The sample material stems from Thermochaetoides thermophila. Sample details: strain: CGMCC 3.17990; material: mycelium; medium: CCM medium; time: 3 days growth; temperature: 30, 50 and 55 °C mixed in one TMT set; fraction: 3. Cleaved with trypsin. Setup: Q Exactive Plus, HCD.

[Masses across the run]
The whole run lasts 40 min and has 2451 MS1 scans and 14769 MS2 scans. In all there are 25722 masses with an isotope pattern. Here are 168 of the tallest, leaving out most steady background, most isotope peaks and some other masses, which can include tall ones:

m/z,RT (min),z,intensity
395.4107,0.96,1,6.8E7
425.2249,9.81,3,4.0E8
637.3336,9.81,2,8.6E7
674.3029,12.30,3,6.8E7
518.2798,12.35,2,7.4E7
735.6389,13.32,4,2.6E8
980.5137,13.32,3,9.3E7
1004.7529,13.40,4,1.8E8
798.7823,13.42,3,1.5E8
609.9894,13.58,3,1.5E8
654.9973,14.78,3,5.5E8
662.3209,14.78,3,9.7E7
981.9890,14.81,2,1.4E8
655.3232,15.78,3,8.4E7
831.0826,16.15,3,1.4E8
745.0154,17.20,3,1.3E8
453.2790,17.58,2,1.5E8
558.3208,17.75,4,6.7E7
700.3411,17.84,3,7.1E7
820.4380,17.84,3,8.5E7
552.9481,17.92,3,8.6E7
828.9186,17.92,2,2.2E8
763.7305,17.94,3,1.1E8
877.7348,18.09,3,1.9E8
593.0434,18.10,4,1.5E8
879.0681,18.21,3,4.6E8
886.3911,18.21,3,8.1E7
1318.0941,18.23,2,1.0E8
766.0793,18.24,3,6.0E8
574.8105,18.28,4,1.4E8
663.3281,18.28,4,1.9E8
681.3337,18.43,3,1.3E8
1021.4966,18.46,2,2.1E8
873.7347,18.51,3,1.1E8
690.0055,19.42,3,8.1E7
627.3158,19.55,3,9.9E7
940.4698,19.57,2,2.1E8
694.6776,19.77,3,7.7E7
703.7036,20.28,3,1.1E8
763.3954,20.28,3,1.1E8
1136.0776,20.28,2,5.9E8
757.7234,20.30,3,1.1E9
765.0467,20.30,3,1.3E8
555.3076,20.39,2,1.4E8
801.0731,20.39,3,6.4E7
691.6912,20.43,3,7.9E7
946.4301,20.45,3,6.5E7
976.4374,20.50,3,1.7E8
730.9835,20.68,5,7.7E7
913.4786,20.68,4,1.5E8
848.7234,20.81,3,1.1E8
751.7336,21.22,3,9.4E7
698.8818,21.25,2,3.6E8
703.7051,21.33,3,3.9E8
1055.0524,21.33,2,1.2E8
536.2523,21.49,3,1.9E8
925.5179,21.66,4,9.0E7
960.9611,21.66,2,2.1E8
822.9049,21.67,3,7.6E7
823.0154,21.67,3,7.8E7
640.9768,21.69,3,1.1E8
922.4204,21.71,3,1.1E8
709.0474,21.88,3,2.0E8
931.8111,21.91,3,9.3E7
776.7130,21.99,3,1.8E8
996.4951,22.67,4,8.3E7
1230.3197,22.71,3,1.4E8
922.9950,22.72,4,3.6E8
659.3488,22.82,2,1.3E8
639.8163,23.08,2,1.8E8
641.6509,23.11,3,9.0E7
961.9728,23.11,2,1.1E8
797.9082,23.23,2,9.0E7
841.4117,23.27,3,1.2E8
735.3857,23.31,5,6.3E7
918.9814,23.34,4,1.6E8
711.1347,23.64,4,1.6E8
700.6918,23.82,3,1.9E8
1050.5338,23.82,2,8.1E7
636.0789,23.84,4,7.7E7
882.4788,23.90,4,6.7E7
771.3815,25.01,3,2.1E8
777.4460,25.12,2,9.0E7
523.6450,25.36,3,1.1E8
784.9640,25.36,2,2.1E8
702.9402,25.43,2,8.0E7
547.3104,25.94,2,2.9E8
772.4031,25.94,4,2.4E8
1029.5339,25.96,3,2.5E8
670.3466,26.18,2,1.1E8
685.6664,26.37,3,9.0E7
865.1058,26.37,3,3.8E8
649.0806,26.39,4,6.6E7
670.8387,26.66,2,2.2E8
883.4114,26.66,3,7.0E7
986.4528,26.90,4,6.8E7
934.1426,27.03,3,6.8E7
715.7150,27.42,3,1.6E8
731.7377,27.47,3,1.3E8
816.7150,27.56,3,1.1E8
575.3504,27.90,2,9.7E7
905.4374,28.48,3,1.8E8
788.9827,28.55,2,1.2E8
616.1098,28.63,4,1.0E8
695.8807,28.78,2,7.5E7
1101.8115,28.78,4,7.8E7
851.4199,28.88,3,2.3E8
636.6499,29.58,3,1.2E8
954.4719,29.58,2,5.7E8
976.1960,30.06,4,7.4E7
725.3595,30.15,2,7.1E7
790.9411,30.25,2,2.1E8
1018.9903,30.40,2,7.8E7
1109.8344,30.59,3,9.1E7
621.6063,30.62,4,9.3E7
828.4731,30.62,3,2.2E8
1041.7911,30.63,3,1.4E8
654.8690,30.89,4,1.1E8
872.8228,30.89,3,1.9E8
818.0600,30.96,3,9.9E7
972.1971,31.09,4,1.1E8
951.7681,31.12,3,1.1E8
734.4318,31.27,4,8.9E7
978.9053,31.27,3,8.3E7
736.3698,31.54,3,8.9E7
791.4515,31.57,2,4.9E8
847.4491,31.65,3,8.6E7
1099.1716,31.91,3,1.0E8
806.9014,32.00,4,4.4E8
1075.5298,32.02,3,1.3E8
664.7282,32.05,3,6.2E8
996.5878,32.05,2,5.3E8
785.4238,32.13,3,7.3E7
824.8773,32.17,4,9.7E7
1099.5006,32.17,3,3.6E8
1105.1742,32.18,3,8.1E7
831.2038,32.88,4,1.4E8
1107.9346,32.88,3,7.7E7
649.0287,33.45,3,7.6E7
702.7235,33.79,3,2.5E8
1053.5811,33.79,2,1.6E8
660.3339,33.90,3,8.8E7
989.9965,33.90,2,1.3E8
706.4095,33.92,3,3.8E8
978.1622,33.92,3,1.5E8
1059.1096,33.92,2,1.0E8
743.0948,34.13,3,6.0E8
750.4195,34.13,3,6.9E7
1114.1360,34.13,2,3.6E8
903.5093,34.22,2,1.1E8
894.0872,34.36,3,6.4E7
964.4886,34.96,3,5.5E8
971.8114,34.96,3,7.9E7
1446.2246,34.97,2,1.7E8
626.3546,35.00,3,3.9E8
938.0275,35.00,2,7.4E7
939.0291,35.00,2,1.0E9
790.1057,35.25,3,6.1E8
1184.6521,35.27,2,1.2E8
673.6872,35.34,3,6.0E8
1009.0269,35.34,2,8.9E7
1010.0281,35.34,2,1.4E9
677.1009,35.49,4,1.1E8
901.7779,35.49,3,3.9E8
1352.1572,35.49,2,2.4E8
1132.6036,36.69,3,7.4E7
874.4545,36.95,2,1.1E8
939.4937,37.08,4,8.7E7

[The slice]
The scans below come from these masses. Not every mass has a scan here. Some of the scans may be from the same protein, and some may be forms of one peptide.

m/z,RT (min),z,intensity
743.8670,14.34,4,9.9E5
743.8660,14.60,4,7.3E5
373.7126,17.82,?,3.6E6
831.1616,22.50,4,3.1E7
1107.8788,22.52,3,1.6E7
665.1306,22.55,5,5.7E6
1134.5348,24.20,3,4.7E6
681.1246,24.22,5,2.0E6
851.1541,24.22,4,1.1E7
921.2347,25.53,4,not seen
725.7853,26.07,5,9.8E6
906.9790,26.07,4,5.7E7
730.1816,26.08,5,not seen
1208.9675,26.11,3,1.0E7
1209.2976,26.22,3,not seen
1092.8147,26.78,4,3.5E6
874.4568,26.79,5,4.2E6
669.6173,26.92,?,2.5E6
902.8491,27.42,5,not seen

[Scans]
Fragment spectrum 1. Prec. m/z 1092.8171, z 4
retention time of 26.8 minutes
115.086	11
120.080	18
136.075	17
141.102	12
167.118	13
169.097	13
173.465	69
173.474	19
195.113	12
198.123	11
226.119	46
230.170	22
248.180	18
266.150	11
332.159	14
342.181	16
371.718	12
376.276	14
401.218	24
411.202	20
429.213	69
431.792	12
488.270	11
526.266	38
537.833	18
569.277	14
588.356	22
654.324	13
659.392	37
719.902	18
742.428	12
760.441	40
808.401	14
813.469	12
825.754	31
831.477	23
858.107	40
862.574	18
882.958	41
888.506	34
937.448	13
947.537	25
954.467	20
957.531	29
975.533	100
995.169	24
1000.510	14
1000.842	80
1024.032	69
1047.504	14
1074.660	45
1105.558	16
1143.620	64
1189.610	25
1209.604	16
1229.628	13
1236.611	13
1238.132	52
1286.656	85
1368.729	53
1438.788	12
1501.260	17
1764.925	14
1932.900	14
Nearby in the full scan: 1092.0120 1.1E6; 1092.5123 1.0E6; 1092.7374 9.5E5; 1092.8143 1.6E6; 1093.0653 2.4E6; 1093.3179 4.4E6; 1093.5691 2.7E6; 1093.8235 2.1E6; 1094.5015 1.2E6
Assignment: [+229.1629]-TASVATAGSPAPQPPFSPPPAYPGQPNDNSYPDEK[+229.1629]K[+229.1629]
Probability correct: 0.99
Fragment ions:
376.28,y1+
862.57,y3+
431.79,y3++
1074.66,y5+
537.83,y5++
1438.79,y8+
719.90,y8++
1764.93,y11+
882.96,y11++
1024.03,y14++
1105.56,y15++
1189.61,y17++
1238.13,y18++
825.75,y18+++
1286.66,y19++
858.11,y19+++
1000.84,y23+++
588.36,b4+
659.39,b5+
760.44,b6+
831.48,b7+
888.51,b8+
975.53,b9+
1143.62,b11+
1368.73,b13+
1229.63,y18-NH3++
742.43,b6-H2O+
813.47,b7-H2O+
957.53,b9-H2O+
947.54,a9+
141.10,int(PA-CO)
167.12,int(PP-CO)
169.10,int(PA)
195.11,int(PP)
198.12,int(PQ-CO)
226.12,int(PQ)
266.15,int(PAP)
332.16,int(PFS)
342.18,int(PPF)
429.21,int(PPFS)
526.27,int(PPFSP)
654.32,int(PQPPFS)
120.08,imm(F)
136.08,imm(Y)
230.17,intact tag

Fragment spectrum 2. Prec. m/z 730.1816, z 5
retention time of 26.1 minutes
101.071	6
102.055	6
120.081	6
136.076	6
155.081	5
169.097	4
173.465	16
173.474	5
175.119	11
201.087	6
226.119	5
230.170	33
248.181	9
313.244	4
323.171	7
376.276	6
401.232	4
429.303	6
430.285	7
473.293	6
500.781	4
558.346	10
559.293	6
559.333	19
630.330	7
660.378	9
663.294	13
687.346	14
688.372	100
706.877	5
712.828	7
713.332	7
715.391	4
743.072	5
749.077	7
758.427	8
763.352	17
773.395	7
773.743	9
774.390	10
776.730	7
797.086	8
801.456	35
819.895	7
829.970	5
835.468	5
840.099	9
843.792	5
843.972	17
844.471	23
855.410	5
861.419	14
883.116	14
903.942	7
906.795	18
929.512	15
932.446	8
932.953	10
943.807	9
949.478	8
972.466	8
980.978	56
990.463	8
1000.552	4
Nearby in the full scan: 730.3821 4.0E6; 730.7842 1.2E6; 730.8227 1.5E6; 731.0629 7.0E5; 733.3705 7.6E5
Assignment: [+229.1629]-SLEEIQAEEAK[+229.1629]PGPAITVGQGAESSGAGQQAR + a sodium ion in place of a proton (+21.982 Da) (site open)
Probability correct: 0.90
Fragment ions:
175.12,y1+
559.29,y5+
630.33,y6+
687.35,y7+
774.39,y8+
861.42,y9+
663.29,y14++
712.83,y15++
763.35,y16++
819.90,y17++
855.41,y18++
903.94,y19++
932.45,y20++
980.98,y21++
773.40,y22+++
797.09,y23+++
840.10,y24+++
883.12,y25+++
906.80,y26+++
949.48,y27+++
430.29,b2+
559.33,b3+
688.37,b4+
801.46,b5+
929.51,b6+
1000.55,b7+
843.97,b11++
972.47,y21-NH3++
835.47,b11-NH3++
660.38,a4+
155.08,int(PG)
169.10,int(PA)
201.09,int(AE)
226.12,int(GPA)
323.17,int(PGPA)
429.30,int(AK[+229.1629])
558.35,int(EAK[+229.1629])
101.07,imm(Q)
102.06,imm(E)
230.17,intact tag
713.33,y15++ iso1
844.47,b11++ iso1
932.95,y20++ iso1

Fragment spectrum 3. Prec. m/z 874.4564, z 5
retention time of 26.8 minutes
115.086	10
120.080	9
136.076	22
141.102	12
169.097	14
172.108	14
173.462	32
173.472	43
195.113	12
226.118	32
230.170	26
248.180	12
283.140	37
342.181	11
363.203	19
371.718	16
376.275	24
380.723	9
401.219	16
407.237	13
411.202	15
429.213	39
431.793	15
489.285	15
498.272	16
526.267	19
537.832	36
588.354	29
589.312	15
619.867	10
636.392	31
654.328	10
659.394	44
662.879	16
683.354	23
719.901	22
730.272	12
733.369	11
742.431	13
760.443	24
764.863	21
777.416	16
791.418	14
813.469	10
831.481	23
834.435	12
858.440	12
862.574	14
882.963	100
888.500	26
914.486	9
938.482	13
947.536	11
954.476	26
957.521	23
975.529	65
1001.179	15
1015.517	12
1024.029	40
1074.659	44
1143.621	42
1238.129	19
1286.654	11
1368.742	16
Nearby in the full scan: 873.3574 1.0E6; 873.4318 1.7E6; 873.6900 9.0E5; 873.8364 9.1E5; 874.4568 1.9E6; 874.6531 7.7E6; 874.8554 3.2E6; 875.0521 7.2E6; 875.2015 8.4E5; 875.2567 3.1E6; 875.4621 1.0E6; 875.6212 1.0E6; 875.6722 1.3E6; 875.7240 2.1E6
The same neutral mass as scan 1, in a different charge state and at about the same time. Shared peaks include that scan's y3++, y5+, y5++, y8++, y11++, y14++, y18++ and y19++.
Assignment: [+229.1629]-TASVATAGSPAPQPPFSPPPAYPGQPNDNSYPDEK[+229.1629]K[+229.1629]
Probability correct: 0.99
Fragment ions:
376.28,y1+
862.57,y3+
431.79,y3++
1074.66,y5+
537.83,y5++
662.88,y7++
719.90,y8++
777.42,y9++
834.44,y10++
882.96,y11++
1024.03,y14++
1238.13,y18++
1286.65,y19++
489.29,b3+
588.35,b4+
659.39,b5+
760.44,b6+
831.48,b7+
888.50,b8+
975.53,b9+
1143.62,b11+
1368.74,b13+
938.48,y12-NH3++
1015.52,y14-NH3++
742.43,b6-H2O+
813.47,b7-H2O+
957.52,b9-H2O+
947.54,a9+
141.10,int(PA-CO)
169.10,int(PA)
195.11,int(PP)
226.12,int(PQ)
283.14,int(PGQ)
342.18,int(PPF)
363.20,int(PPPA)
429.21,int(PPFS)
526.27,int(PPFSP)
654.33,int(PQPPFS)
120.08,imm(F)
136.08,imm(Y)
230.17,intact tag

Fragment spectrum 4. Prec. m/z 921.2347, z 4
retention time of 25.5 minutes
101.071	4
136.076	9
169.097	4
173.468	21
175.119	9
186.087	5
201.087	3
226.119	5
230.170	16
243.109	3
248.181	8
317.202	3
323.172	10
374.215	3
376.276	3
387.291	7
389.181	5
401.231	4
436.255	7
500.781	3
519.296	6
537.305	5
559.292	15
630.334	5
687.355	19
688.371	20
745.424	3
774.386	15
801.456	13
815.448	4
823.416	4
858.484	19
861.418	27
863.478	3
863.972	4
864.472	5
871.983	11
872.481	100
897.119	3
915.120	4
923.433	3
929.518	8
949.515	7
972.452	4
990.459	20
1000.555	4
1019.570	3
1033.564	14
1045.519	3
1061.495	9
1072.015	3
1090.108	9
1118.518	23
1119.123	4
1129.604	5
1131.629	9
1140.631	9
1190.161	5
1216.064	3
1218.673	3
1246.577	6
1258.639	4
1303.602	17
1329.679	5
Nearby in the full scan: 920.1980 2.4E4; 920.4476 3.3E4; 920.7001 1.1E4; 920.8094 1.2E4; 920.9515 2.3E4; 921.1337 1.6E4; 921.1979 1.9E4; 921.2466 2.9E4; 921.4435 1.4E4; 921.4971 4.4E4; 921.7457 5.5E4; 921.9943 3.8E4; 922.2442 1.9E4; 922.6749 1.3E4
Against scan 2, this peptide measures about 35.04 Da heavier. The peaks in common include scan 2's b6+, b7+, y1+, y5+, y6+, y7+, y8+ and y9+.
Assignment: [+229.1629]-SLEEIQAEE[+57.0215]AK[+229.1629]PGPAITVGQGAESSGAGQQAR
Probability correct: 0.50
Other contenders: [+229.1629]-SLEEIQAE[+57.0215]EAK[+229.1629]PGPAITVGQGAESSGAGQQAR (confidence 0.05); anything else (confidence 0.45)
These differ only in where the modification sits.
Fragment ions for the first candidate:
175.12,y1+
374.22,y3+
559.29,y5+
630.33,y6+
687.36,y7+
774.39,y8+
861.42,y9+
990.46,y10+
1061.50,y11+
1118.52,y12+
1246.58,y13+
1303.60,y14+
317.20,b1+
688.37,b4+
801.46,b5+
929.52,b6+
1000.56,b7+
1129.60,b8+
872.48,b11++
949.52,b13++
1033.56,b15++
1090.11,b16++
1140.63,b17++
1190.16,b18++
1218.67,b19++
972.45,y10-H2O+
863.48,b11-H2O++
863.97,b11-NH3++
1131.63,b17-H2O++
169.10,int(PA)
186.09,int(GQ)
201.09,int(AE)
226.12,int(GPA)
243.11,int(GQG)
323.17,int(PGPA)
436.26,int(PGPAI)
537.31,int(PGPAIT)
101.07,imm(Q)
230.17,intact tag
864.47,b11-NH3++ iso1

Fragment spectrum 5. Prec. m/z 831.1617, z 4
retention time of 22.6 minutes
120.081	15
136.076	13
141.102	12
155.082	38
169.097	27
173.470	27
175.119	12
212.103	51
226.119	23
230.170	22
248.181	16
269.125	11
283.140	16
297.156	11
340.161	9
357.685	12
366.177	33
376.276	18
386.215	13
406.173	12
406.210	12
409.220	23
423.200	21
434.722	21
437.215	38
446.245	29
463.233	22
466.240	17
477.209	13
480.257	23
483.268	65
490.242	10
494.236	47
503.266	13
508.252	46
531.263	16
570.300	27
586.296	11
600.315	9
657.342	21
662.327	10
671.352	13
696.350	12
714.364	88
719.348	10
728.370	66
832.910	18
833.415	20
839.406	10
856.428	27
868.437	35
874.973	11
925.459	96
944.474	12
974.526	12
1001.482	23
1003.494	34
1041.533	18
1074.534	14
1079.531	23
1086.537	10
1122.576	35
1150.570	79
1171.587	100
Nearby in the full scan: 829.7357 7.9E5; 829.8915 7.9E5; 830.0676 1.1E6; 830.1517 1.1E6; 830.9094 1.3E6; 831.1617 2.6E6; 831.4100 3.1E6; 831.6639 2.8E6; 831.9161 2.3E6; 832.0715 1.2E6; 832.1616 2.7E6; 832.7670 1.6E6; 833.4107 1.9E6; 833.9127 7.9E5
Assignment: [+229.1629]-TDGPGGPGGPGAPGGPGAAPGGPNAPAFQGTSPPGGR
Probability correct: 0.99
Fragment ions:
175.12,y1+
386.22,y4+
483.27,y5+
570.30,y6+
671.35,y7+
728.37,y8+
856.43,y9+
1003.49,y10+
1074.53,y11+
1171.59,y12+
586.30,y12++
832.91,y18++
1086.54,y25++
446.25,b2+
503.27,b3+
600.32,b4+
657.34,b5+
714.36,b6+
868.44,b8+
925.46,b9+
1079.53,b11+
1150.57,b12+
466.24,y5-NH3+
839.41,y9-NH3+
696.35,b6-H2O+
1122.58,a12+
141.10,int(AP-CO)
155.08,int(GP)
169.10,int(AP)
212.10,int(PN)
226.12,int(PGA)
269.13,int(GPN)
283.14,int(PNA)
297.16,int(PGAA)
340.16,int(GPNA)
366.18,int(PGGPG)
423.20,int(PGGPN)
437.22,int(PGGPGA)
494.24,int(PGGPNA)
120.08,imm(F)
230.17,intact tag
833.42,y18++ iso1

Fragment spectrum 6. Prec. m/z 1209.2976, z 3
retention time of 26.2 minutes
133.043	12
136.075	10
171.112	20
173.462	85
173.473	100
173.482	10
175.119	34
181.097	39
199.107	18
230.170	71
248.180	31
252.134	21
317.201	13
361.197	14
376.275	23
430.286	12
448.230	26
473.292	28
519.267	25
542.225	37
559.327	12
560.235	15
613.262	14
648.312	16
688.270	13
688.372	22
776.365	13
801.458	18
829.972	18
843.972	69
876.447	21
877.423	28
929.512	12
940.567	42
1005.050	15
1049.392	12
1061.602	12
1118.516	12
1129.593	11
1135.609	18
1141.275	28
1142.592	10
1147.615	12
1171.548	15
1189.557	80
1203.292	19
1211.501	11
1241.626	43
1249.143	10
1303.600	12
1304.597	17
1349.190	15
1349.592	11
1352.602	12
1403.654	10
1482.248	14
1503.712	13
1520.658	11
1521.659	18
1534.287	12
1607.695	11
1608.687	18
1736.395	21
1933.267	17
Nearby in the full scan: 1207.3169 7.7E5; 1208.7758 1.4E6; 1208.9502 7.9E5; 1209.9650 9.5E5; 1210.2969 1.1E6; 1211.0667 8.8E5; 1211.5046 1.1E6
Assignment: [+229.1629]-SLEEIQAEEAK[+229.1629]PGPAITVGQ[+0.9840]GAESSGAGQQAR
Probability correct: 0.50
Other contenders: [+229.1629]-SLEEIQAEEAK[+229.1629]PGPAITVGQGAESSGAGQQAR via the M+1 peak (confidence 0.30); anything else (confidence 0.20)
A deamidated peptide is hard to tell from a heavier isotope of the unmodified one.
Fragment ions for the first candidate:
175.12,y1+
1118.52,y12+
1304.60,y14+
1403.65,y15+
1249.14,y24++
1349.19,y26++
317.20,b1+
430.29,b2+
559.33,b3+
688.37,b4+
801.46,b5+
929.51,b6+
1129.59,b8+
843.97,b11++
1005.05,b15++
1061.60,b16++
1534.29,b27++
1241.63,b9-NH3+
1203.29,prec-H2O+++
252.13,int(PGP)
230.17,intact tag

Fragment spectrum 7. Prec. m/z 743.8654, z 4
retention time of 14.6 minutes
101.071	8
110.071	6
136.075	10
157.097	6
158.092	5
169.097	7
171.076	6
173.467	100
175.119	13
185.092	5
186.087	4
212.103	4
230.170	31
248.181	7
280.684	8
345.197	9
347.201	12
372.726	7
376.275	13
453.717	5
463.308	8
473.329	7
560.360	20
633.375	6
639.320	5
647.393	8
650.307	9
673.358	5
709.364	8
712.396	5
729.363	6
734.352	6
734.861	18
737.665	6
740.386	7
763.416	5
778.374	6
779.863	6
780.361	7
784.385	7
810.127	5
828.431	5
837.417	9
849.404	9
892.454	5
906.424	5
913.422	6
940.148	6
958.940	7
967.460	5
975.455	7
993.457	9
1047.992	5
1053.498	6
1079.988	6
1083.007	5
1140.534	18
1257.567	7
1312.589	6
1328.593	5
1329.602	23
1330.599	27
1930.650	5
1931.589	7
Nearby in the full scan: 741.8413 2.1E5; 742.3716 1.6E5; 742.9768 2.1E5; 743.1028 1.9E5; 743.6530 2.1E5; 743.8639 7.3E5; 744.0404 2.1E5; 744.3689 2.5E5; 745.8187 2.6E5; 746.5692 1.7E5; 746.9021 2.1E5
Assignment: [+229.1629]-DPSGM[+15.9949]DGNQRPASPSTAENAPSPSK[+229.1629]
Probability correct: 0.90
Fragment ions:
376.28,y1+
463.31,y2+
560.36,y3+
280.68,y3++
647.39,y4+
372.73,y5++
345.20,b1+
779.86,b13++
913.42,b16-H2O++
101.07,imm(Q)
230.17,intact tag
780.36,b13++ iso1

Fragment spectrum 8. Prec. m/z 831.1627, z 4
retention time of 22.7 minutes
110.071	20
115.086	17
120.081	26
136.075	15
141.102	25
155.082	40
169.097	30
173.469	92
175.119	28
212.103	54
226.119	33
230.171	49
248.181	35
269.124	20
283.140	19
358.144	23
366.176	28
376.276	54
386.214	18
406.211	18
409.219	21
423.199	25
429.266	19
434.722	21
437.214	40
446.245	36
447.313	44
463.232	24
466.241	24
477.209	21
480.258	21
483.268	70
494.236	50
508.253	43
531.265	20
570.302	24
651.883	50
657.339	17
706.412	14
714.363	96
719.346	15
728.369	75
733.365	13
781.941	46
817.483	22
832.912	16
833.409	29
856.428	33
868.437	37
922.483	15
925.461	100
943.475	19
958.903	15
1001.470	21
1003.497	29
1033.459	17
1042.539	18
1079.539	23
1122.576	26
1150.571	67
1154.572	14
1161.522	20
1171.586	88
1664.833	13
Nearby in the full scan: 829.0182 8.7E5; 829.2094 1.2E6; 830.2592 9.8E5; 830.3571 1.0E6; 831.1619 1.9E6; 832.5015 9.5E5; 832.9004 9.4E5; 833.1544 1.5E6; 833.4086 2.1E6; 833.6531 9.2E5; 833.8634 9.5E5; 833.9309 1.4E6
The same precursor as scan 5 and at about the same time. Recurring here: scan 5's y4+, y5+, y6+, y8+, y9+, y10+, y12+ and y18++.
Assignment: [+229.1629]-TDGPGGPGGPGAPGGPGAAPGGPNAPAFQGTSPPGGR
Probability correct: 0.90
Fragment ions:
175.12,y1+
386.21,y4+
483.27,y5+
570.30,y6+
728.37,y8+
856.43,y9+
1003.50,y10+
1171.59,y12+
832.91,y18++
446.25,b2+
657.34,b5+
714.36,b6+
868.44,b8+
925.46,b9+
1079.54,b11+
1150.57,b12+
466.24,y5-NH3+
1122.58,a12+
212.10,int(GPG)
226.12,int(PGA)
269.12,int(GPN)
283.14,int(PNA)
366.18,int(PGGPG)
423.20,int(PGGPN)
437.21,int(PGGPGA)
494.24,int(PGGPNA)
120.08,imm(F)
230.17,intact tag
833.41,y18++ iso1

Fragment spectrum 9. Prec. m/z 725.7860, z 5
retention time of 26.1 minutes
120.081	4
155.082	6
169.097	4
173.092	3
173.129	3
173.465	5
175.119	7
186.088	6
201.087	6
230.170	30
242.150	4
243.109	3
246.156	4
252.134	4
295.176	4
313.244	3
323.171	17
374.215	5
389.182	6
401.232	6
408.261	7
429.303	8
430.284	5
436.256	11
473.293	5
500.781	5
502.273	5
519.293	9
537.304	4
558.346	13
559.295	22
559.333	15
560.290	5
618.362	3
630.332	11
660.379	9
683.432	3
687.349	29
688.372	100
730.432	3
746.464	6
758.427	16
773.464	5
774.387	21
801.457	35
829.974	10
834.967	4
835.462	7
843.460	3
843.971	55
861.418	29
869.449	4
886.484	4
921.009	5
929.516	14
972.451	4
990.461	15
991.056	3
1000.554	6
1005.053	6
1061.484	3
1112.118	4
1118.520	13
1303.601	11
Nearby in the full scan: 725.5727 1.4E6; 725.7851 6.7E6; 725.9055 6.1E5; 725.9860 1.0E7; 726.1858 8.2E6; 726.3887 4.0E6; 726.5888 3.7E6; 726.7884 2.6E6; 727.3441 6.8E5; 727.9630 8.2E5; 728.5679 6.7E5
Relative to scan 2, this peptide measures about 21.98 Da lighter. Recurring here: scan 2's b7+, b11++, y1+, y5+, y6+, y7+, y8+ and y9+.
Assignment: [+229.1629]-SLEEIQAEEAK[+229.1629]PGPAITVGQGAESSGAGQQAR
Probability correct: 0.99
Fragment ions:
175.12,y1+
246.16,y2+
374.22,y3+
502.27,y4+
559.30,y5+
630.33,y6+
687.35,y7+
774.39,y8+
861.42,y9+
990.46,y10+
1118.52,y12+
1303.60,y14+
430.28,b2+
559.33,b3+
688.37,b4+
801.46,b5+
929.52,b6+
1000.55,b7+
843.97,b11++
921.01,b13++
1005.05,b15++
1112.12,b17++
972.45,y10-H2O+
834.97,b11-H2O++
835.46,b11-NH3++
660.38,a4+
773.46,a5+
155.08,int(PG)
169.10,int(PA)
173.09,int(AE-CO)
186.09,int(GQ)
201.09,int(AE)
242.15,int(IQ)
243.11,int(GQG)
252.13,int(PGP)
323.17,int(PGPA)
429.30,int(AK[+229.1629])
436.26,int(PGPAI)
537.30,int(PGPAIT)
558.35,int(EAK[+229.1629])
230.17,intact tag

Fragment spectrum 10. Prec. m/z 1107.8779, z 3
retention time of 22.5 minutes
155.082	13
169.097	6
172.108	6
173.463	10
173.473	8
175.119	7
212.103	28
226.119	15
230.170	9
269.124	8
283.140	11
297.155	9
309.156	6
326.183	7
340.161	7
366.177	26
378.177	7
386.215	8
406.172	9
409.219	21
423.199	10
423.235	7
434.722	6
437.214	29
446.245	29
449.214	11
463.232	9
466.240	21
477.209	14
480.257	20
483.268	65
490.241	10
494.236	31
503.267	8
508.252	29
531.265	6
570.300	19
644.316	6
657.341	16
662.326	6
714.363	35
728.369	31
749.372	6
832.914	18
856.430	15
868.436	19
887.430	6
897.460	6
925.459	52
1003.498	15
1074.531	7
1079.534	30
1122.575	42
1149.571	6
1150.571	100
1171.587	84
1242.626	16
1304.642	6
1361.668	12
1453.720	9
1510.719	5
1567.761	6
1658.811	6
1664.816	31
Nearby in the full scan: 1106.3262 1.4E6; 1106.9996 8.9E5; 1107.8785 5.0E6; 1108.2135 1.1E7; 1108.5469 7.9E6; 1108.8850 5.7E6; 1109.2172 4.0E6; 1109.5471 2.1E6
Same neutral mass as scan 5, in a different charge state and at about the same time. Recurring here: scan 5's y5+, y6+, y8+, y9+, y10+, y11+, y12+ and y18++.
Assignment: [+229.1629]-TDGPGGPGGPGAPGGPGAAPGGPNAPAFQGTSPPGGR
Probability correct: 0.99
Fragment ions:
175.12,y1+
386.22,y4+
483.27,y5+
570.30,y6+
728.37,y8+
856.43,y9+
1003.50,y10+
1074.53,y11+
1171.59,y12+
1242.63,y13+
1453.72,y15+
1567.76,y17+
1664.82,y18+
832.91,y18++
446.25,b2+
503.27,b3+
657.34,b5+
714.36,b6+
868.44,b8+
925.46,b9+
1079.53,b11+
1150.57,b12+
1304.64,b14+
1361.67,b15+
466.24,y5-NH3+
897.46,a9+
1122.58,a12+
155.08,int(GP)
169.10,int(AP)
212.10,int(PN)
226.12,int(PGA)
269.12,int(GPN)
283.14,int(PNA)
297.16,int(PGAA)
309.16,int(PGGP)
340.16,int(GPNA)
366.18,int(PGGPG)
423.20,int(PGGPN)
437.21,int(PGGPGA)
494.24,int(PGGPNA)
230.17,intact tag

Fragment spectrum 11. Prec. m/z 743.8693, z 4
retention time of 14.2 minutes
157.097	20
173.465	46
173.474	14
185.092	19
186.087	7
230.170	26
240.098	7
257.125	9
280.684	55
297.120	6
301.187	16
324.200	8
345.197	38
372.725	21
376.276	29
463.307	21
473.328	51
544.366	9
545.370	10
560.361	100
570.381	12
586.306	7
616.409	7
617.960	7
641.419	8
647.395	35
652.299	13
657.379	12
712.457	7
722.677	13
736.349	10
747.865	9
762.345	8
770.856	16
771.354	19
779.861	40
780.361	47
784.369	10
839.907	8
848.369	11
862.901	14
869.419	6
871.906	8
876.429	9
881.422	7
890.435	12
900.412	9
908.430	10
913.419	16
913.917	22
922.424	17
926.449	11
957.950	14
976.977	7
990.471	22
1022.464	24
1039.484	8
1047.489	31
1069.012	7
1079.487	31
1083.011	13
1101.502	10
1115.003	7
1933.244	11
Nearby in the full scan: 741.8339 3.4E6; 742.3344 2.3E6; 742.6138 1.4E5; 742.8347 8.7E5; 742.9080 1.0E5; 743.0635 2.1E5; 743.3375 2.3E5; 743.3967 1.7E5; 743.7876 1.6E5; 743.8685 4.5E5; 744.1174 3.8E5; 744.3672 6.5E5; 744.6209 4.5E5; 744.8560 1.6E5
The same precursor as scan 7 and at about the same time. Recurring here: that scan's b1+, b13++, y1+, y2+, y3+, y3++, y4+ and y5++.
Assignment: [+229.1629]-DPSGM[+15.9949]DGNQRPASPSTAENAPSPSK[+229.1629]
Probability correct: 0.99
Fragment ions:
376.28,y1+
463.31,y2+
560.36,y3+
280.68,y3++
647.40,y4+
324.20,y4++
372.73,y5++
345.20,b1+
586.31,b4+
848.37,b6+
652.30,b10++
736.35,b12++
779.86,b13++
871.91,b15++
922.42,b16++
957.95,b17++
1022.46,b18++
1079.49,b19++
1115.00,b20++
784.37,b6-CH4SO+
770.86,b13-H2O++
771.35,b13-NH3++
862.90,b15-H2O++
913.42,b16-H2O++
913.92,b16-NH3++
157.10,int(PS-CO)
185.09,int(PS)
186.09,int(NA)
230.17,intact tag
780.36,b13++ iso1

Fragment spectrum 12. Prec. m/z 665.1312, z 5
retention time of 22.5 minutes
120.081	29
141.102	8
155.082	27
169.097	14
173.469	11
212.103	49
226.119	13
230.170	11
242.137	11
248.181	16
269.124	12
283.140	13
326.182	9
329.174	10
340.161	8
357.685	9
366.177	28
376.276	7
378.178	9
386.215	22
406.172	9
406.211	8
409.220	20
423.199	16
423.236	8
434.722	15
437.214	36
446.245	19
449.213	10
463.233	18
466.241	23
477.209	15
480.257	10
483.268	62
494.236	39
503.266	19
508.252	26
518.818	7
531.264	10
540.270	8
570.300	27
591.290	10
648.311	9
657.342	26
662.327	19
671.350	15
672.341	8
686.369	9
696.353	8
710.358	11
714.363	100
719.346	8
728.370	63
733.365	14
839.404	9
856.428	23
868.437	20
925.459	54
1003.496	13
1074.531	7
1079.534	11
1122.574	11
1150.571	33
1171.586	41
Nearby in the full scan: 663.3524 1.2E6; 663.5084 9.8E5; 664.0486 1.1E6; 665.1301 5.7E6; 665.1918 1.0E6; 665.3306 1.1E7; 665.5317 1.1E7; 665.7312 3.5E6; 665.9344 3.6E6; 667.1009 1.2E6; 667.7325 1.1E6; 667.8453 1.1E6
The same neutral mass as scan 5, in a different charge state and at about the same time. Recurring here: scan 5's y5+, y6+, y7+, y8+, y9+, y10+, y11+ and y12+.
Assignment: [+229.1629]-TDGPGGPGGPGAPGGPGAAPGGPNAPAFQGTSPPGGR
Probability correct: 0.90
Fragment ions:
386.22,y4+
483.27,y5+
242.14,y5++
570.30,y6+
671.35,y7+
728.37,y8+
856.43,y9+
1003.50,y10+
1074.53,y11+
1171.59,y12+
446.25,b2+
503.27,b3+
657.34,b5+
714.36,b6+
868.44,b8+
925.46,b9+
1079.53,b11+
1150.57,b12+
466.24,y5-NH3+
710.36,y8-H2O+
839.40,y9-NH3+
696.35,b6-H2O+
686.37,a6+
1122.57,a12+
141.10,int(AP-CO)
155.08,int(GP)
169.10,int(AP)
212.10,int(PN)
226.12,int(PGA)
269.12,int(GPN)
283.14,int(PNA)
340.16,int(GPNA)
366.18,int(PGGPG)
423.20,int(PGGPN)
437.21,int(PGGPGA)
494.24,int(PGGPNA)
120.08,imm(F)
230.17,intact tag

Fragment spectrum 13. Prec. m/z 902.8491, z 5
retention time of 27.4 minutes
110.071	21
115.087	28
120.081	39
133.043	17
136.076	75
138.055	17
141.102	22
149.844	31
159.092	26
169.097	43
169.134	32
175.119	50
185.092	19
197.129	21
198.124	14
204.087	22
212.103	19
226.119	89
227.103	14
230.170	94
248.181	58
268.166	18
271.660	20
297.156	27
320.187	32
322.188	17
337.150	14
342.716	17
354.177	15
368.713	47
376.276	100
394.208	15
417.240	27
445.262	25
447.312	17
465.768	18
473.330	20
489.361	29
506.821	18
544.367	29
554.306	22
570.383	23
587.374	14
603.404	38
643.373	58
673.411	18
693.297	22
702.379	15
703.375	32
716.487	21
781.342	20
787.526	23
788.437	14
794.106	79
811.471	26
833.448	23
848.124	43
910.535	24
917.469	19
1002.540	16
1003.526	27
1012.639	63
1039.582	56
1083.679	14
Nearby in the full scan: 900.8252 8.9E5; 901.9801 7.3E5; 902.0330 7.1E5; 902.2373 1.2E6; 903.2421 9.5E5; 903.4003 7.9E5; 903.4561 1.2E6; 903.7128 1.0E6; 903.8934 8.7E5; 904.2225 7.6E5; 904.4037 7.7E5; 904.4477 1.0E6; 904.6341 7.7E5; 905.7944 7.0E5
Assignment: [+229.1629]-ASSSSNNDSGDTPSDHK[+229.1629]K[+229.1629]PDPSAPYDFTDVTQALDR
Probability correct: 0.60
Other contenders: [+229.1629]-HLNETLYTRPSTEAFK[+229.1629]LFEESPEM[+15.9949]FTEYHEGFR (confidence 0.05); anything else (confidence 0.35)
The evidence is split between these peptides.
Fragment ions for the first candidate:
175.12,y1+
703.38,y6+
917.47,y8+
110.07,imm(H)
120.08,imm(F)
136.08,imm(Y)
230.17,intact tag

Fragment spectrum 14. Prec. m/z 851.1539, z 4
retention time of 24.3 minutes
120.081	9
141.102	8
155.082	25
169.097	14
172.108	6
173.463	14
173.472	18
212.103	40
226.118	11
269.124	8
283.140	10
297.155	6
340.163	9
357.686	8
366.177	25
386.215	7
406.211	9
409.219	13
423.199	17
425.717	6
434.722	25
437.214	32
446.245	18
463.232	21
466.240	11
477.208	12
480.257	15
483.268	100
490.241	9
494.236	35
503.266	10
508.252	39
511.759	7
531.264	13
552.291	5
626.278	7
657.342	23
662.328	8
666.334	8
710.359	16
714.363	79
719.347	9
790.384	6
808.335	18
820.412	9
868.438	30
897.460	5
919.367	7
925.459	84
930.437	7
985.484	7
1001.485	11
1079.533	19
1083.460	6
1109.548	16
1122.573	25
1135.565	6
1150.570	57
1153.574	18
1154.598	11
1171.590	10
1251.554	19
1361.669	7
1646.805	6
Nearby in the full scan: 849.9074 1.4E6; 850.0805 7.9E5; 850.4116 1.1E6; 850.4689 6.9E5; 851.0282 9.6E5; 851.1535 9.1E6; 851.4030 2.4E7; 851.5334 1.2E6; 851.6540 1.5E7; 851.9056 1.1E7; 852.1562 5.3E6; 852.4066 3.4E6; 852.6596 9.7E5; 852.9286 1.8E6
Compared with scan 8, this peptide measures about 79.96 Da heavier. Recurring here: that scan's b5+, b6+, b8+, b9+, b11+, b12+, y4+ and y5+. Shifted by that mass: scan 8's y8+ to 808.34, y10+ to 1083.46, y12+ to 1251.55.
Assignment: [+229.1629]-TDGPGGPGGPGAPGGPGAAPGGPNAPAFQGTS[+79.9663]PPGGR
Probability correct: 0.90
Fragment ions:
386.22,y4+
483.27,y5+
808.34,y8+
1083.46,y10+
1251.55,y12+
626.28,y12++
446.25,b2+
503.27,b3+
657.34,b5+
714.36,b6+
868.44,b8+
925.46,b9+
1079.53,b11+
1150.57,b12+
1361.67,b15+
466.24,y5-NH3+
552.29,y6-H3PO4+
710.36,y8-H3PO4+
919.37,y9-NH3+
985.48,y10-H3PO4+
1153.57,y12-H3PO4+
1646.81,y18-H3PO4+
897.46,a9+
1122.57,a12+
141.10,int(AP-CO)
155.08,int(GP)
169.10,int(AP)
212.10,int(PN)
226.12,int(PGA)
269.12,int(GPN)
283.14,int(PNA)
297.16,int(PGAA)
340.16,int(GPNA)
366.18,int(PGGPG)
423.20,int(PGGPN)
437.21,int(PGGPGA)
494.24,int(PGGPNA)
120.08,imm(F)

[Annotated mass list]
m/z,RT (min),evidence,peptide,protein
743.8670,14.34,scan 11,[+229.1629]-DPSGM[+15.9949]DGNQRPASPSTAENAPSPSK[+229.1629],LisH domain-containing protein (G0S9V0)
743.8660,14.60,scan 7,[+229.1629]-DPSGM[+15.9949]DGNQRPASPSTAENAPSPSK[+229.1629],LisH domain-containing protein (G0S9V0)
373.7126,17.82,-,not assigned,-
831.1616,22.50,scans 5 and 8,[+229.1629]-TDGPGGPGGPGAPGGPGAAPGGPNAPAFQGTSPPGGR,LisH domain-containing protein (G0S9V0)
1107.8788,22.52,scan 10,[+229.1629]-TDGPGGPGGPGAPGGPGAAPGGPNAPAFQGTSPPGGR,LisH domain-containing protein (G0S9V0)
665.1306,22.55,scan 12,[+229.1629]-TDGPGGPGGPGAPGGPGAAPGGPNAPAFQGTSPPGGR,LisH domain-containing protein (G0S9V0)
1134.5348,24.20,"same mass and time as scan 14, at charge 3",[+229.1629]-TDGPGGPGGPGAPGGPGAAPGGPNAPAFQGTS[+79.9663]PPGGR,LisH domain-containing protein (G0S9V0)
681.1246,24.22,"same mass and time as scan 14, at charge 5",[+229.1629]-TDGPGGPGGPGAPGGPGAAPGGPNAPAFQGTS[+79.9663]PPGGR,LisH domain-containing protein (G0S9V0)
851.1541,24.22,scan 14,[+229.1629]-TDGPGGPGGPGAPGGPGAAPGGPNAPAFQGTS[+79.9663]PPGGR,LisH domain-containing protein (G0S9V0)
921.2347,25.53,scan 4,[+229.1629]-SLEEIQAEE[+57.0215]AK[+229.1629]PGPAITVGQGAESSGAGQQAR (uncertain),"C2H2-type domain-containing protein (G0SEG7), if the peptide is right"
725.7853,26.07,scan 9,[+229.1629]-SLEEIQAEEAK[+229.1629]PGPAITVGQGAESSGAGQQAR,C2H2-type domain-containing protein (G0SEG7)
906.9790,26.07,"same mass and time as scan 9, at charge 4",[+229.1629]-SLEEIQAEEAK[+229.1629]PGPAITVGQGAESSGAGQQAR,C2H2-type domain-containing protein (G0SEG7)
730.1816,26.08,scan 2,"[+229.1629]-SLEEIQAEEAK[+229.1629]PGPAITVGQGAESSGAGQQAR, carrying a sodium ion in place of a proton (+21.982 Da) at an undetermined site",C2H2-type domain-containing protein (G0SEG7)
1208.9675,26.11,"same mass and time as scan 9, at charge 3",[+229.1629]-SLEEIQAEEAK[+229.1629]PGPAITVGQGAESSGAGQQAR,C2H2-type domain-containing protein (G0SEG7)
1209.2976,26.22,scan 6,[+229.1629]-SLEEIQAEEAK[+229.1629]PGPAITVGQ[+0.9840]GAESSGAGQQAR (only a guess),"C2H2-type domain-containing protein (G0SEG7), if the peptide is right"
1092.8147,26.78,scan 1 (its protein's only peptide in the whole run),[+229.1629]-TASVATAGSPAPQPPFSPPPAYPGQPNDNSYPDEK[+229.1629]K[+229.1629],"Altered inheritance of mitochondria protein 24, mitochondrial (G0SDC7) (rests on one peptide)"
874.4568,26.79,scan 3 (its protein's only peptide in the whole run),[+229.1629]-TASVATAGSPAPQPPFSPPPAYPGQPNDNSYPDEK[+229.1629]K[+229.1629],"Altered inheritance of mitochondria protein 24, mitochondrial (G0SDC7) (rests on one peptide)"
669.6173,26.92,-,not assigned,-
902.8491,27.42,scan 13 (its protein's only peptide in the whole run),[+229.1629]-ASSSSNNDSGDTPSDHK[+229.1629]K[+229.1629]PDPSAPYDFTDVTQALDR (uncertain),"Ribosome recycling factor domain-containing protein (G0SCI5), if the peptide is right (rests on one peptide)"

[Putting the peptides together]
- Scans 5, 7, 8, 10, 11, 12 and 14: 2 peptides of LisH domain-containing protein (CTHT_0047260, G0S9V0, Chaetomium thermophilum). These scans cover residues 246-270 and 453-489 of its 849 residues.